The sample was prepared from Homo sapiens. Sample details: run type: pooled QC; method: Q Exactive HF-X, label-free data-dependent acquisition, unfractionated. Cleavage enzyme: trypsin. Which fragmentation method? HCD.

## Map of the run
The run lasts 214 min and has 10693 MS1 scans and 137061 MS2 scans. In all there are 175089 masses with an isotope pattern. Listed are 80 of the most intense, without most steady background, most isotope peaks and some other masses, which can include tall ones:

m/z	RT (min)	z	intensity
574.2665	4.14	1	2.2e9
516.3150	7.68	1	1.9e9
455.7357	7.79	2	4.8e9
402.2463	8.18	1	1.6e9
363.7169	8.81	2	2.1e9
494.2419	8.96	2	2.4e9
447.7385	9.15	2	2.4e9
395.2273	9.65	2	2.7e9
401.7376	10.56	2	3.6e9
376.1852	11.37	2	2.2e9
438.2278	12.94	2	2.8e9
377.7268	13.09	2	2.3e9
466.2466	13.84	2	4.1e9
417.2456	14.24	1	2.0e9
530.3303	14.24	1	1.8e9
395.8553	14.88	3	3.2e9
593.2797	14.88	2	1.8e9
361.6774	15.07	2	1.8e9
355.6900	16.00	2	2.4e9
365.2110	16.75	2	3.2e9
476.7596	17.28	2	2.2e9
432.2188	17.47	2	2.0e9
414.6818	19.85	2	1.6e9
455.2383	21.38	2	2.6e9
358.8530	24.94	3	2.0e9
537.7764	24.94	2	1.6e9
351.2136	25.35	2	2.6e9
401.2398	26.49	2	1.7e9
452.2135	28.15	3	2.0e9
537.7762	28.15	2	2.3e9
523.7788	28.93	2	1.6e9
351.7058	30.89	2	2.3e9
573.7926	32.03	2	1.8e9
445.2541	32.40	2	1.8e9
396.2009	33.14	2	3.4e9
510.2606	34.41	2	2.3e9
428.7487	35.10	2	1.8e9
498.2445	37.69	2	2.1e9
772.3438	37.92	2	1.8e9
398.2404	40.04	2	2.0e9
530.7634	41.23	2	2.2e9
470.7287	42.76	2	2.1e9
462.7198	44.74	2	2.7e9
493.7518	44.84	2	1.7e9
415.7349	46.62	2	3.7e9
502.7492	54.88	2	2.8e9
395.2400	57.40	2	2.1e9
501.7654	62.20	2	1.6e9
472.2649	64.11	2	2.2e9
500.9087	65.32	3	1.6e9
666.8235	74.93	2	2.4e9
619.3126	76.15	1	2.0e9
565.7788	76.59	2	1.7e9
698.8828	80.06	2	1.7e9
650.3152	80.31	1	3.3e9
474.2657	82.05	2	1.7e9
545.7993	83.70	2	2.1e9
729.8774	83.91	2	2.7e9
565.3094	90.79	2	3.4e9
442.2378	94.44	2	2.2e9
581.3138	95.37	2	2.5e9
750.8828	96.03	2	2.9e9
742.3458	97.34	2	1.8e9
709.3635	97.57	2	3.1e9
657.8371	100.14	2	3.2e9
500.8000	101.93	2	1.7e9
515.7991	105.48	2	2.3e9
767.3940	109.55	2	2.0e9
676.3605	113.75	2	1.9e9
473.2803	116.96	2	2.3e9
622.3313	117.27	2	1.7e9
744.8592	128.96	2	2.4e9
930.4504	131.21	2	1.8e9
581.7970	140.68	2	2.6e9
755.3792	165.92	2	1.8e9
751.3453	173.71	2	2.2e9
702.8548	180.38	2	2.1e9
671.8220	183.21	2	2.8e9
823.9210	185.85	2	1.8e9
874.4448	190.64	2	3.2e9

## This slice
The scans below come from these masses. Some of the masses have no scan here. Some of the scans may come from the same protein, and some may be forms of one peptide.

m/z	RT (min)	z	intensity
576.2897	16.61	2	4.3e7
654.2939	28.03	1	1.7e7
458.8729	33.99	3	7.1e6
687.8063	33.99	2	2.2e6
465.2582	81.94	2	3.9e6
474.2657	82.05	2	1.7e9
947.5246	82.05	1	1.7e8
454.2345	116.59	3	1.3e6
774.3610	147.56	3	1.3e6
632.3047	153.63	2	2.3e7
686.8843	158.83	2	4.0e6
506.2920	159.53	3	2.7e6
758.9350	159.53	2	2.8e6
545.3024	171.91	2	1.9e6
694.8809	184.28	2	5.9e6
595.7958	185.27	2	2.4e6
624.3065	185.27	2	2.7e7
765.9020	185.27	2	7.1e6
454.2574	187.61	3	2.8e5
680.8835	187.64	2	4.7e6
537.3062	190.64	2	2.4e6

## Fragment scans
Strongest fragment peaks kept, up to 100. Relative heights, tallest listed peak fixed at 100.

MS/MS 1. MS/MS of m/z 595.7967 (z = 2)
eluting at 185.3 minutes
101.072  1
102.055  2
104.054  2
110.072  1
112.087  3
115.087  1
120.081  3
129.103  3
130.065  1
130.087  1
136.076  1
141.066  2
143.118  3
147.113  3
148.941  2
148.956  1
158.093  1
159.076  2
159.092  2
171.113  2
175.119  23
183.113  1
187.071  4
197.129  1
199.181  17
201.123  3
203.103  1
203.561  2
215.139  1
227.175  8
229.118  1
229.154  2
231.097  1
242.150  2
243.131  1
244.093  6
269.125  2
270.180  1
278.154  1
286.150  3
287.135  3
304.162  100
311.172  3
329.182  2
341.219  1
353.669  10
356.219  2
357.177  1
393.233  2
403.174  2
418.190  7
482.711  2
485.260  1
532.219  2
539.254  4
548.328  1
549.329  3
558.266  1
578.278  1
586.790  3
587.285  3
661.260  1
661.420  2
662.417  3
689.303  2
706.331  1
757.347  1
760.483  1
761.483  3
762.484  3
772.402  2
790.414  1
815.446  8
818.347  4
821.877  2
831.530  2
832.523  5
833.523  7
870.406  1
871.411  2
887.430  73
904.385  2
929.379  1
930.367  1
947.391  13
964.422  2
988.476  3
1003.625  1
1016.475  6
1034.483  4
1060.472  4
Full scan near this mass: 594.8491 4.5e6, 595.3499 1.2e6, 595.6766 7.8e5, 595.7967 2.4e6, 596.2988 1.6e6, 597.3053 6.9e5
Leading candidate: LLEEMRDER (very high, 99%)
Assigned peaks: y1 (175.119); y2 (304.162); y5 (706.331); y5++ (353.669); y6++ (418.190); y7 (964.422); y7++ (482.711); y8++ (539.254); b2 (227.175); b3 (356.219); b4 (485.260); b6 (772.402); b7 (887.430); b8 (1016.475); y1-NH3 (158.093); y2-H2O (286.150); y2-NH3 (287.135); y4-NH3 (558.266); y5-NH3 (689.303); y6-NH3 (818.347); y7-NH3 (947.391); y8-NH3 (1060.472); b7-NH3 (870.406); a2 (199.181); a8 (988.476); p-H2O++ (586.790); p-NH3++ (587.285); int MRD (403.174); int EMRD (532.219); imm E (102.055); imm M (104.054); imm R-NH3 (112.087)

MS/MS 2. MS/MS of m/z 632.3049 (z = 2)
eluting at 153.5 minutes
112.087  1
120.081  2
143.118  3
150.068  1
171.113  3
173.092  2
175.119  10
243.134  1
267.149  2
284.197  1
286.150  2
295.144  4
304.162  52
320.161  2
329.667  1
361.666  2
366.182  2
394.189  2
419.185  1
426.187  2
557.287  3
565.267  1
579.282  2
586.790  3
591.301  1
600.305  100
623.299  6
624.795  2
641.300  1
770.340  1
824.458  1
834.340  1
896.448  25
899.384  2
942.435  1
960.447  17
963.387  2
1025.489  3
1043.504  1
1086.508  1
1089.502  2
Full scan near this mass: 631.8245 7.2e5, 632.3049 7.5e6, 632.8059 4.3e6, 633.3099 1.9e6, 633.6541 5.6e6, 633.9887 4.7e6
Compared with scan 1, the neutral mass is about 73.02 Da heavier. Recurring here: scan 1's y1 and y2. Moved by the same mass: that scan's b7 to 960.447 (b8 here).
Leading candidate: GLLEEM[Oxidation]RDER (very high, 99%)
Assigned peaks: y1 (175.119); y2 (304.162); y3 (419.185); y5++ (361.666); y6++ (426.187); b2 (171.113); b3 (284.197); b8 (960.447); y2-H2O (286.150); y5-CH4SO++ (329.667); y6-NH3 (834.340); y6-CH4SO++ (394.189); y7-NH3 (963.387); b8-CH4SO (896.448); b8-H2O (942.435); b9-CH4SO (1025.489); a2 (143.118); p-CH4SO++ (600.305); p-H2O++ (623.299); imm R-NH3 (112.087)

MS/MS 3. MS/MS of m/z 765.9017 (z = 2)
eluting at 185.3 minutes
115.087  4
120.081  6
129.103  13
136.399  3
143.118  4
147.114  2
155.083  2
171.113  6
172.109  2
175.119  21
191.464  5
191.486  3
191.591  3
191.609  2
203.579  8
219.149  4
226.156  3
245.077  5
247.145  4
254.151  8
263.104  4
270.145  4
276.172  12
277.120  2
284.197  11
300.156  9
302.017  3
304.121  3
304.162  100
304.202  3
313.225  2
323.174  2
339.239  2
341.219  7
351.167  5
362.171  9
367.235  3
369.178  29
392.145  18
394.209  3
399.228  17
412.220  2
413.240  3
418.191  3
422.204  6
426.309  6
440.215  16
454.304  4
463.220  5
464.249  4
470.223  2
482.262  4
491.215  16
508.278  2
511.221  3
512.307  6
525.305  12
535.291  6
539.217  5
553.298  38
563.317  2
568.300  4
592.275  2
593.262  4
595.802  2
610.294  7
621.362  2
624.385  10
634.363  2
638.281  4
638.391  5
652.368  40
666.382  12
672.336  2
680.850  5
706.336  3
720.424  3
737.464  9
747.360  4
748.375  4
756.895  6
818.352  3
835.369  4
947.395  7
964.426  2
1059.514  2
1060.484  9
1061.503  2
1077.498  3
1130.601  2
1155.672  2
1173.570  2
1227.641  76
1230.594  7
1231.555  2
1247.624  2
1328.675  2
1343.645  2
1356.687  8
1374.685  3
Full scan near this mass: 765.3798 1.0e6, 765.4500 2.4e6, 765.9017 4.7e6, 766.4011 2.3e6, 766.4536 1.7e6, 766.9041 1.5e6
Against scan 1, this peptide measures about 340.21 Da heavier. The two peak together, so the shorter may have broken off the longer in the ion source. The peaks in common include that scan's y1, y2, y5, y6++ and y7. Moved by the same mass: that scan's b7 to 1227.641 (b11 here), b8 to 1356.687 (b12 here).
Leading candidate: GLLGLLEEMRDER (very high, 99%)
Assigned peaks: y1 (175.119); y2 (304.162); y5 (706.336); y6 (835.369); y6++ (418.191); y7 (964.426); y8 (1077.498); y9++ (595.802); y11++ (680.850); b2 (171.113); b3 (284.197); b4 (341.219); b5 (454.304); b11 (1227.641); b12 (1356.687); y6-NH3 (818.352); y7-NH3 (947.395); y8-NH3 (1060.484); y9-NH3 (1173.570); y11-NH3++ (672.336); a2 (143.118); a4 (313.225); a5 (426.309); p-H2O++ (756.895); int GLLE (413.240)

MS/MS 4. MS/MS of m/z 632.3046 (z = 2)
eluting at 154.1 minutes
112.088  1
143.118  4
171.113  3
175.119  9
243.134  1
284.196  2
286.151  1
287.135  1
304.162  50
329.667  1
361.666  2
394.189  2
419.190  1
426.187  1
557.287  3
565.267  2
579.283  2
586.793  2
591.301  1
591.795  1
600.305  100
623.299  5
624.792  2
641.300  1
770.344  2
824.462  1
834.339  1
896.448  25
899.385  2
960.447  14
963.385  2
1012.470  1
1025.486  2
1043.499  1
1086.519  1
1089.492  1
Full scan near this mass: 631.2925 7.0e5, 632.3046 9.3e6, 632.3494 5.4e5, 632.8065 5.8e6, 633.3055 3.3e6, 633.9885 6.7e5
Same precursor as scan 2. Shared peaks include that scan's b2, b3, b8, y1, y2, y3, y5++ and y6++.
Leading candidate: GLLEEM[Oxidation]RDER (very high, 99%)
Assigned peaks: y1 (175.119); y2 (304.162); y3 (419.190); y5++ (361.666); y6++ (426.187); b2 (171.113); b3 (284.196); b8 (960.447); b9 (1089.492); y2-H2O (286.151); y2-NH3 (287.135); y5-CH4SO++ (329.667); y6-NH3 (834.339); y6-CH4SO++ (394.189); y7-NH3 (963.385); b8-CH4SO (896.448); b9-CH4SO (1025.486); a2 (143.118); p-CH4SO++ (600.305); p-H2O++ (623.299); imm R-NH3 (112.088)

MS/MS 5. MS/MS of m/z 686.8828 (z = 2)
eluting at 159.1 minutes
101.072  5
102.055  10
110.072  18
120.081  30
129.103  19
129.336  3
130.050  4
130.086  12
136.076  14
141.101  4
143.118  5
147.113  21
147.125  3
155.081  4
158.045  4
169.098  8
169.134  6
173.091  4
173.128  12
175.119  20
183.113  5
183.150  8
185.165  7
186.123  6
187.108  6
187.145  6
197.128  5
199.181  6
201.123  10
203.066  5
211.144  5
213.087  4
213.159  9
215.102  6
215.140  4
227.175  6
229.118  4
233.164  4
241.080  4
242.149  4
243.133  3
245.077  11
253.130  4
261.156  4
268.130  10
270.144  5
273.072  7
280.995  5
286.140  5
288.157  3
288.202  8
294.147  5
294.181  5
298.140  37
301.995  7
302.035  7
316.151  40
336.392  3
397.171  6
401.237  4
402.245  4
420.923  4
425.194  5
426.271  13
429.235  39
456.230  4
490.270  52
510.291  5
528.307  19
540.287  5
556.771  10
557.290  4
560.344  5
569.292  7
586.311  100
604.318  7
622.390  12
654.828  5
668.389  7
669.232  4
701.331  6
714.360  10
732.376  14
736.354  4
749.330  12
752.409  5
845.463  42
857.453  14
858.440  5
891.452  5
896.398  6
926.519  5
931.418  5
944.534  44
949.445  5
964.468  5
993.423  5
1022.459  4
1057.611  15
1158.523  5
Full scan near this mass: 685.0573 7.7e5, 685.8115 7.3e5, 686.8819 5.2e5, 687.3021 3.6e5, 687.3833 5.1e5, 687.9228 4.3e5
Leading candidate: DSLLVIQW[Oxidation]NIR (high, 90%)
Assigned peaks: y1 (175.119); y2 (288.202); y3 (402.245); y4 (604.318); y5 (732.376); y6 (845.463); y7 (944.534); y8 (1057.611); b2 (203.066); b3 (316.151); b4 (429.235); b5 (528.307); y4-H2O (586.311); b3-H2O (298.140); b5-H2O (510.291); b7-NH3 (752.409); a3 (288.157); a4 (401.237); imm Q (101.072)

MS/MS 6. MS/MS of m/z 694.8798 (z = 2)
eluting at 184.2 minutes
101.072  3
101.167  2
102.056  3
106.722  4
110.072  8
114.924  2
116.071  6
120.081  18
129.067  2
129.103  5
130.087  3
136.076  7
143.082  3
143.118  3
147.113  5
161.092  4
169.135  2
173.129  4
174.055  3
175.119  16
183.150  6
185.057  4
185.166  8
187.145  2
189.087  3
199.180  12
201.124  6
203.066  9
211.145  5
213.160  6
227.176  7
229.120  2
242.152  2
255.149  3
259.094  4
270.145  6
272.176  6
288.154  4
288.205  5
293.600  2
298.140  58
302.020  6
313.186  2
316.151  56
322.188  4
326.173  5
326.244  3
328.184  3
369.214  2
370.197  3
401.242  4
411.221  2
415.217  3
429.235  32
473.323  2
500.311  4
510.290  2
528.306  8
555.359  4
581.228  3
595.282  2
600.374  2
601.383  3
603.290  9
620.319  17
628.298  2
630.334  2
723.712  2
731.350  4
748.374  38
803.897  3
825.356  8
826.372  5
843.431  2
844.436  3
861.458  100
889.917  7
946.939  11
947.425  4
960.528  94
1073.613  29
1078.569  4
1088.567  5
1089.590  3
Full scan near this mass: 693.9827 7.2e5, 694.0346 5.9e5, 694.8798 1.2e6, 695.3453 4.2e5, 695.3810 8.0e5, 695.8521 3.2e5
Relative to scan 5, the neutral mass is about 15.99 Da heavier. Recurring here: that scan's b2, b3, b4, b5, y1 and y2. Moved by the same mass: that scan's y4 to 620.319, y5 to 748.374, y6 to 861.458, y7 to 960.528, y8 to 1073.613.
Leading candidate: DSLLVIQW[Dioxidation]NIR (high, 90%)
Assigned peaks: y1 (175.119); y2 (288.205); y4 (620.319); y5 (748.374); y6 (861.458); y7 (960.528); y8 (1073.613); b2 (203.066); b3 (316.151); b4 (429.235); b5 (528.306); y4-NH3 (603.290); y5-NH3 (731.350); y6-NH3 (844.436); b2-H2O (185.057); b3-H2O (298.140); b4-H2O (411.221); b5-H2O (510.290); a3 (288.154); a4 (401.242); a5 (500.311); int SL-CO (173.129); int LV-CO (185.166); int LL-CO (199.180); int SL (201.124); int LV (213.160); int LL (227.176); int IQ (242.152); int LLV (326.244); imm Q (101.072)

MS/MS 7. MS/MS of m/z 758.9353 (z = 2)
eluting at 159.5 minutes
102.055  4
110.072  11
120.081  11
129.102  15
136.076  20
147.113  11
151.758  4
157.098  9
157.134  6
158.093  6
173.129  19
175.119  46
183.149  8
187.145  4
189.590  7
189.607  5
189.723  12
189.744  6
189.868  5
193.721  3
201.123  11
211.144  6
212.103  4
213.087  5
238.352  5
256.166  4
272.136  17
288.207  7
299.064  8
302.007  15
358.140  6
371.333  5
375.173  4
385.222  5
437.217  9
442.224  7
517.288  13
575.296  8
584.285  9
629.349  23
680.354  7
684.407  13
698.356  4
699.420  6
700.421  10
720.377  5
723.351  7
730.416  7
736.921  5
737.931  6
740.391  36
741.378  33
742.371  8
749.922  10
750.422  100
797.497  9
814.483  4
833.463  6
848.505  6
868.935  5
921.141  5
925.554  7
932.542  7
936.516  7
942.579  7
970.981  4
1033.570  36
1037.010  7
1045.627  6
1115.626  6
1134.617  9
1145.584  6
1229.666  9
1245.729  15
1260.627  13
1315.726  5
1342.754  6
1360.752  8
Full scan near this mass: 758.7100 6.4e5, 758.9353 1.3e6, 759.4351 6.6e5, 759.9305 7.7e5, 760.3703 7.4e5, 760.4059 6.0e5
Leading candidate: RDSLLVIQW[Trp->Kynurenin]NIR (high, 90%)
Assigned peaks: y1 (175.119); y2 (288.207); y5 (720.377); y6 (833.463); y7 (932.542); y8 (1045.627); y10 (1245.729); y11 (1360.752); b2 (272.136); b6 (684.407); b7 (797.497); b8 (925.554); b9 (1115.626); b10 (1229.666); b11 (1342.754); y1-NH3 (158.093); y3-NH3 (385.222); y4-NH3 (575.296); p-H2O++ (749.922); p-NH3++ (750.422)

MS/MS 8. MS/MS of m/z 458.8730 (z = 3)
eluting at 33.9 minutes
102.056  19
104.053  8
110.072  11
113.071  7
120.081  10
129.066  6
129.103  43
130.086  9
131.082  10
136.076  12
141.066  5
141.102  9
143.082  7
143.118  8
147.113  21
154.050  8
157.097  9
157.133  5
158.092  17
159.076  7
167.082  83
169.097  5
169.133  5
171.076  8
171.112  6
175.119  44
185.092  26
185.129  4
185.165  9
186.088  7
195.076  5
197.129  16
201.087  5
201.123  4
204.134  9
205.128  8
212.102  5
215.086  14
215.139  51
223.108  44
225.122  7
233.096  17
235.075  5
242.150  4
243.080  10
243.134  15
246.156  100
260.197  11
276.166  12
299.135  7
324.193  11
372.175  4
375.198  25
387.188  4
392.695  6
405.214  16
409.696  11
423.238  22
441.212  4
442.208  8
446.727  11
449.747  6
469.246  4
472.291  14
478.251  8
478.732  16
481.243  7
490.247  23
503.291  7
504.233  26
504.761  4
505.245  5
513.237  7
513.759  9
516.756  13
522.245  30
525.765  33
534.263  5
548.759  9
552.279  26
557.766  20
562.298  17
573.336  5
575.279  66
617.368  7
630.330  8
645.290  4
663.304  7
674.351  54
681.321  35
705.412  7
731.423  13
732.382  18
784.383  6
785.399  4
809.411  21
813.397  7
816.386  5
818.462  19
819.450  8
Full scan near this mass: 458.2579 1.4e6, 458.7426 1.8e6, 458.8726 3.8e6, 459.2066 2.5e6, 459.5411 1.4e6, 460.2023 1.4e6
Leading candidate: EMASM[Oxidation]KEEFTR (very high, 99%)
Assigned peaks: y1 (175.119); y2 (276.166); y3 (423.238); y4 (552.279); y5 (681.321); y6 (809.411); y6++ (405.214); y7++ (478.732); y8++ (522.245); y9++ (557.766); y1-NH3 (158.092); y4-H2O (534.263); y5-H2O (663.304); y7-CH4SO++ (446.727); y8-CH4SO++ (490.247); y8-H2O++ (513.237); y9-CH4SO++ (525.765); y9-H2O++ (548.759); b2-H2O (243.080); a1 (102.056); a2 (233.096); int KEE (387.188); imm M (104.053); imm F (120.081)

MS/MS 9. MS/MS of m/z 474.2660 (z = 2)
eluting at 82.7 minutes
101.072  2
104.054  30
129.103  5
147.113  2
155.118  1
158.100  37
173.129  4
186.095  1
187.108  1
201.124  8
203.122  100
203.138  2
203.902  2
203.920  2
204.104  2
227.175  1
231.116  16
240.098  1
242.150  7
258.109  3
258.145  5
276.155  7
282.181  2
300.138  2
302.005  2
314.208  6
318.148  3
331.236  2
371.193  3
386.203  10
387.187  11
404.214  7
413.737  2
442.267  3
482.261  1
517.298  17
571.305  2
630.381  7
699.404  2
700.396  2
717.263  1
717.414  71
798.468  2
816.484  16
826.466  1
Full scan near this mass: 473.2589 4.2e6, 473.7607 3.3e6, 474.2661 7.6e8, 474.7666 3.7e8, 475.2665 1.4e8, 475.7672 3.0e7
Leading candidate: MVSLLQEK (very high, 99%)
Assigned peaks: y1 (147.113); y2 (276.155); y3 (404.214); y4 (517.298); y5 (630.381); y6 (717.414); y7 (816.484); b2 (231.116); b3 (318.148); y1-H2O (129.103); y2-H2O (258.145); y3-H2O (386.203); y3-NH3 (387.187); y6-H2O (699.404); y7-H2O (798.468); b3-H2O (300.138); a2 (203.122); int SL-CO (173.129); int VS (187.108); int SL (201.124); int LL (227.175); int QE-H2O (240.098); int LQ (242.150); int QE (258.109); int SLL (314.208); int LQE (371.193); int SLLQ (442.267); imm Q (101.072); imm M (104.054)

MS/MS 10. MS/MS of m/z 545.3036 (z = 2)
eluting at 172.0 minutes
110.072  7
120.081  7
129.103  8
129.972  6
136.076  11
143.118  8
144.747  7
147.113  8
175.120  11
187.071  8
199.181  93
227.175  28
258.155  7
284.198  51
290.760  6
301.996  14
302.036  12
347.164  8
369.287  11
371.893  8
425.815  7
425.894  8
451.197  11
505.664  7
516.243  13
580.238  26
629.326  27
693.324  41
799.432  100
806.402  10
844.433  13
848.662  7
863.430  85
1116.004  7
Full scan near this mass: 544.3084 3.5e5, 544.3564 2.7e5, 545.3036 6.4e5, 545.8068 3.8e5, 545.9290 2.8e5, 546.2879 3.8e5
Leading candidate: LLGLLEEM[Oxidation]R (very high, 99%)
Assigned peaks: y1 (175.120); y3 (451.197); y4 (580.238); y5 (693.324); y5++ (347.164); y6 (806.402); y7 (863.430); b2 (227.175); b3 (284.198); y2-CH4SO (258.155); y4-CH4SO (516.243); y5-CH4SO (629.326); y7-CH4SO (799.432); a2 (199.181)

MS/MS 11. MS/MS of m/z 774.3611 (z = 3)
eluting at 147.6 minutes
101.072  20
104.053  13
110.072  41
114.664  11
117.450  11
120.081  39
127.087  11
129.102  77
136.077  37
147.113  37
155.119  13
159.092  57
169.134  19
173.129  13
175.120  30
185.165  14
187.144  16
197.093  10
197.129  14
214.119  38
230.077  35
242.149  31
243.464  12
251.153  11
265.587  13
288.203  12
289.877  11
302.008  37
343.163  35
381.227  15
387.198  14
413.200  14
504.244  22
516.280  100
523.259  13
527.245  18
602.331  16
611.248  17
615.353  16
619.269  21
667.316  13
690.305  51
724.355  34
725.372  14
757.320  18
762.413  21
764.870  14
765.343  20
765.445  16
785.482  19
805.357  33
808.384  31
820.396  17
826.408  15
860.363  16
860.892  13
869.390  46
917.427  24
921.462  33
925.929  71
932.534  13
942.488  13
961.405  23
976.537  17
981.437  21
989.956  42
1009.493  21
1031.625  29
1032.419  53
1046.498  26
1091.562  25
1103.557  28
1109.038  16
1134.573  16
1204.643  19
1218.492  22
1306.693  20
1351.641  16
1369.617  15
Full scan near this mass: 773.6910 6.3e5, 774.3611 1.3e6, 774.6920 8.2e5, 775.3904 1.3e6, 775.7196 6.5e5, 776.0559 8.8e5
Leading candidate: NDLQLQVQAEQDNLADAEER with a sodium ion in place of a proton (+21.982 Da) (unlocalised) (high, 90%)
Assigned peaks: y1 (175.120); y4 (504.244); y5 (619.269); y6 (690.305); y8 (917.427); y14++ (805.357); y15++ (869.390); y16++ (925.929); y17++ (989.956); y18++ (1046.498); b2 (230.077); b3 (343.163); y17-NH3++ (981.437); imm Q (101.072)

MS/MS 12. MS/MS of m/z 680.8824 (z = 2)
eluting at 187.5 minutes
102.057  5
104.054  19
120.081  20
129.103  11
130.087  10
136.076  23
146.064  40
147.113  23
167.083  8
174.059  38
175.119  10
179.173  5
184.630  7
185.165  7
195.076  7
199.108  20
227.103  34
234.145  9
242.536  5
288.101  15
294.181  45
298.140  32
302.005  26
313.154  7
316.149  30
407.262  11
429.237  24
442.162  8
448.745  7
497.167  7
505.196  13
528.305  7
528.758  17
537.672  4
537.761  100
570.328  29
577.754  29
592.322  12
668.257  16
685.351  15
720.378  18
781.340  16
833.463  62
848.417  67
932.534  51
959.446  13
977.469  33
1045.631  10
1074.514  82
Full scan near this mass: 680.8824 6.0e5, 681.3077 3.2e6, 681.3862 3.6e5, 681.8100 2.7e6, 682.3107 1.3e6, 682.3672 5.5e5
Relative to scan 7, the neutral mass is about 156.11 Da lighter. Shared peaks include that scan's y1, y5, y6, y7 and y8. Moved by the same mass: scan 7's b6 to 528.305 (b5 here).
Leading candidate: DSLLVIQW[Trp->Kynurenin]NIR (high, 85%)
Assigned peaks: y1 (175.119); y4 (592.322); y5 (720.378); y6 (833.463); y7 (932.534); y8 (1045.631); b3 (316.149); b4 (429.237); b5 (528.305); b3-H2O (298.140)

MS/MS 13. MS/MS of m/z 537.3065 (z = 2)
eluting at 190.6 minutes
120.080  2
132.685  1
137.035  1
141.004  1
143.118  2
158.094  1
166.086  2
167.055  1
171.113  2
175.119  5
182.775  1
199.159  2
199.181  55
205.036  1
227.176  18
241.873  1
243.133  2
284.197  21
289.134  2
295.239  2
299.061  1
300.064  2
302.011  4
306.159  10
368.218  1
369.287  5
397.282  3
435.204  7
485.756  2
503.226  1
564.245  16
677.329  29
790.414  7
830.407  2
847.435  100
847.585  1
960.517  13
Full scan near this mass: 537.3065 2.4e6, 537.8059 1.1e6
Compared with scan 10, the neutral mass is about 15.99 Da lighter. The peaks in common include that scan's b2, b3 and y1. Shifted by that mass: scan 10's y3 to 435.204, y4 to 564.245, y5 to 677.329, y6 to 790.414, y7 to 847.435.
Leading candidate: LLGLLEEMR (very high, 99%)
Assigned peaks: y1 (175.119); y2 (306.159); y3 (435.204); y4 (564.245); y5 (677.329); y6 (790.414); y7 (847.435); y8 (960.517); b2 (227.176); b3 (284.197); b4 (397.282); y1-NH3 (158.094); y2-NH3 (289.134); y7-NH3 (830.407); a2 (199.181); a4 (369.287); int LG-CO (143.118); int LG (171.113); int LE (243.133)

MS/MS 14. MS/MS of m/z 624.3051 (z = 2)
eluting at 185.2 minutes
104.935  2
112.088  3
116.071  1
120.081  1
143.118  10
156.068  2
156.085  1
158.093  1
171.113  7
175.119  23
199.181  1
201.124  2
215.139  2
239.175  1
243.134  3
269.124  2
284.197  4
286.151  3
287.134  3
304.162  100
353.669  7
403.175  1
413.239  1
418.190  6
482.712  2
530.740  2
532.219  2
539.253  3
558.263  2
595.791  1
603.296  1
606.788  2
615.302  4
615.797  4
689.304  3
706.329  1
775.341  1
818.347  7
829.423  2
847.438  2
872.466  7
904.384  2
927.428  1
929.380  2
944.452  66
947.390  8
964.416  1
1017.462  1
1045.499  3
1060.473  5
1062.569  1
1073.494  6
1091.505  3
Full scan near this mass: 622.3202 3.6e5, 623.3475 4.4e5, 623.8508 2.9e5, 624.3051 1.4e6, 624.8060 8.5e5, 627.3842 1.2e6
Relative to scan 4, the neutral mass is about 16.00 Da lighter. Recurring here: scan 4's b2, b3, y1 and y2. Moved by the same mass, divided by the ion's charge: that scan's b8 to 944.452, b9 to 1073.494, y5++ to 353.669, y6++ to 418.190.
Leading candidate: GLLEEMRDER (very high, 99%)
Assigned peaks: y1 (175.119); y2 (304.162); y5 (706.329); y5++ (353.669); y6++ (418.190); y7 (964.416); y7++ (482.712); y8++ (539.253); y9++ (595.791); b2 (171.113); b3 (284.197); b4 (413.239); b7 (829.423); b8 (944.452); b9 (1073.494); y1-NH3 (158.093); y2-H2O (286.151); y2-NH3 (287.134); y4-NH3 (558.263); y5-NH3 (689.304); y6-NH3 (818.347); y7-NH3 (947.390); y8-NH3 (1060.473); y8-NH3++ (530.740); b8-NH3 (927.428); a2 (143.118); a9 (1045.499); p-H2O++ (615.302); p-NH3++ (615.797); int LE-CO (215.139); int LE (243.134); int MRD (403.175); int EMRD (532.219); imm R-NH3 (112.088)

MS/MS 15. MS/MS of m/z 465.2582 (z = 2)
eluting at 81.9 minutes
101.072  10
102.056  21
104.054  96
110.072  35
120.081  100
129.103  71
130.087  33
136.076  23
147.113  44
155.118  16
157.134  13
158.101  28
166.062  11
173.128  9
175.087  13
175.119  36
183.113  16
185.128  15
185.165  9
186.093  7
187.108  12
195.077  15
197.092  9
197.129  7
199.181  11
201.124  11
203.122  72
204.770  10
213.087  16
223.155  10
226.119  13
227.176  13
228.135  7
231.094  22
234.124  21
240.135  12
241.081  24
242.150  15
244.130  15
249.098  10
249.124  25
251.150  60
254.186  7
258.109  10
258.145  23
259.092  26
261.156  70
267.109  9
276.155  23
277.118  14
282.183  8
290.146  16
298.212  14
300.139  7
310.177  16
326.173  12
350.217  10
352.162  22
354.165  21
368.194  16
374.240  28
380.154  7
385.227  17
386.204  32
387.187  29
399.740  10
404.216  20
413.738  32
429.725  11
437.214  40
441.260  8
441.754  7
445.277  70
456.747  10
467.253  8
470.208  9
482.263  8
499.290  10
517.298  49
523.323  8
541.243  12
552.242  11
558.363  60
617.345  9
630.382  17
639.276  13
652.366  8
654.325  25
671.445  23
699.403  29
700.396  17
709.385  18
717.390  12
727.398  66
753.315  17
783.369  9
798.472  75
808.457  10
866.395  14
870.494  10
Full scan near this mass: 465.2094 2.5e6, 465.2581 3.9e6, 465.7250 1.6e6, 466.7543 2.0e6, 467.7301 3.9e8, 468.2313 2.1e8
Against scan 9, this peptide measures about 18.02 Da lighter. The peaks in common include scan 9's y1, y2, y3, y4 and y5. Shifted by that mass: that scan's b3 to 300.139, y6 to 699.403, y7 to 798.472.
Leading candidate: MVS[Dehydrated]LLQEK (high, 90%)
Assigned peaks: y1 (147.113); y2 (276.155); y3 (404.216); y4 (517.298); y5 (630.382); y6 (699.403); y7 (798.472); y7++ (399.740); b3 (300.139); y1-H2O (129.103); y1-NH3 (130.087); y2-H2O (258.145); y3-H2O (386.204); y3-NH3 (387.187); y4-H2O (499.290); a2 (203.122); p-NH3++ (456.747); int VS[Dehydrated]L (282.183); imm Q (101.072); imm E (102.056); imm M (104.054)

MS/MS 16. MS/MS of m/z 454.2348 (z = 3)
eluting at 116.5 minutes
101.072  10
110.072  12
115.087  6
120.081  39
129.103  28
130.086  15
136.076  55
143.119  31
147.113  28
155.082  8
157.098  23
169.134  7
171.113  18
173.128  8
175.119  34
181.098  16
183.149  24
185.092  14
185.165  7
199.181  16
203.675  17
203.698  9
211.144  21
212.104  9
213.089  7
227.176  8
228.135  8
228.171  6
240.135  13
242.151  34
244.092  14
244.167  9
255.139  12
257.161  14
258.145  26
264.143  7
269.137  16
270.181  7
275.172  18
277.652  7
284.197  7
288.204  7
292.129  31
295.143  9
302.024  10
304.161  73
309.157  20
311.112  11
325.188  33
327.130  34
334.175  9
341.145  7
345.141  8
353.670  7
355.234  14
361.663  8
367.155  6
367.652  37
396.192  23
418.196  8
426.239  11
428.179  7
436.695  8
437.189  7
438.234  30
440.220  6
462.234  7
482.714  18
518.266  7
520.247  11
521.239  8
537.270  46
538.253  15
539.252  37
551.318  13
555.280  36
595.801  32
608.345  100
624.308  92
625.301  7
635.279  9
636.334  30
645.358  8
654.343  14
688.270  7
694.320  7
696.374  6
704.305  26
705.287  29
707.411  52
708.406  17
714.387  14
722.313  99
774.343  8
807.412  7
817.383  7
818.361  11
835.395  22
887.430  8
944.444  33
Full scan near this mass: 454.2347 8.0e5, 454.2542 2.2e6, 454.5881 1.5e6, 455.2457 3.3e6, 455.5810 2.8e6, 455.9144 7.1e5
Relative to scan 14, this peptide measures about 113.09 Da heavier. The peaks in common include that scan's y1, y2, y5++, y6++, y7++, y8++ and y9++. Shifted by that mass: that scan's b2 to 284.197 (b3 here).
Leading candidate: LGLLEEMRDER (very high, 99%)
Assigned peaks: y1 (175.119); y2 (304.161); y5++ (353.670); y6++ (418.196); y7++ (482.714); y8++ (539.252); y9++ (595.801); y10++ (624.308); b2 (171.113); b3 (284.197); y6-NH3 (818.361); a2 (143.119)

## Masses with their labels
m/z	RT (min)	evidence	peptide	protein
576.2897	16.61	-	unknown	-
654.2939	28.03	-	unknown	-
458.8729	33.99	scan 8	EMASM[Oxidation]KEEFTR	MYH7
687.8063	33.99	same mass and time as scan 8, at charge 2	EMASM[Oxidation]KEEFTR	MYH7
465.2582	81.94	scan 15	MVS[Dehydrated]LLQEK	MYH7 (or a close relative)
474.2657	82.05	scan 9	MVSLLQEK	MYH7 (or a close relative)
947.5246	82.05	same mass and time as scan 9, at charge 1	MVSLLQEK	MYH7 (or a close relative)
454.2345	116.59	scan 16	LGLLEEMRDER	MYH7 (or a close relative)
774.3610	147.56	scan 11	NDLQLQVQAEQDNLADAEER with a sodium ion in place of a proton (+21.982 Da) (unlocalised)	MYH7
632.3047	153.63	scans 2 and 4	GLLEEM[Oxidation]RDER	MYH7 (or a close relative)
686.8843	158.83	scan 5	DSLLVIQW[Oxidation]NIR	MYH7
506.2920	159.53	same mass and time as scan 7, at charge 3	RDSLLVIQW[Trp->Kynurenin]NIR	MYH7
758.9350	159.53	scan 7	RDSLLVIQW[Trp->Kynurenin]NIR	MYH7
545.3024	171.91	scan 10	LLGLLEEM[Oxidation]R	MYH7 (or a close relative)
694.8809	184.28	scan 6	DSLLVIQW[Dioxidation]NIR	MYH7
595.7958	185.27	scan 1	LLEEMRDER	MYH7 (or a close relative)
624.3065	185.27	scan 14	GLLEEMRDER	MYH7 (or a close relative)
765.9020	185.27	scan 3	GLLGLLEEMRDER	MYH7 (or a close relative)
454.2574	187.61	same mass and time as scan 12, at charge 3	DSLLVIQW[Trp->Kynurenin]NIR	MYH7
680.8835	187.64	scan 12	DSLLVIQW[Trp->Kynurenin]NIR	MYH7
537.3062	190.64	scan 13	LLGLLEEMR	MYH7 (or a close relative)

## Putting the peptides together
- Scans 1, 2, 3, 4, 5, 6, 7, 8, 9, 10, 11, 12, 13, 14, 15 and 16: 10 peptides of Myosin-7 (MYH7, P12883). These scans cover residues 768-780, 808-819, 848-858 and 877-904 of its 1935 residues. 6 of the peptides could also come from a close relative.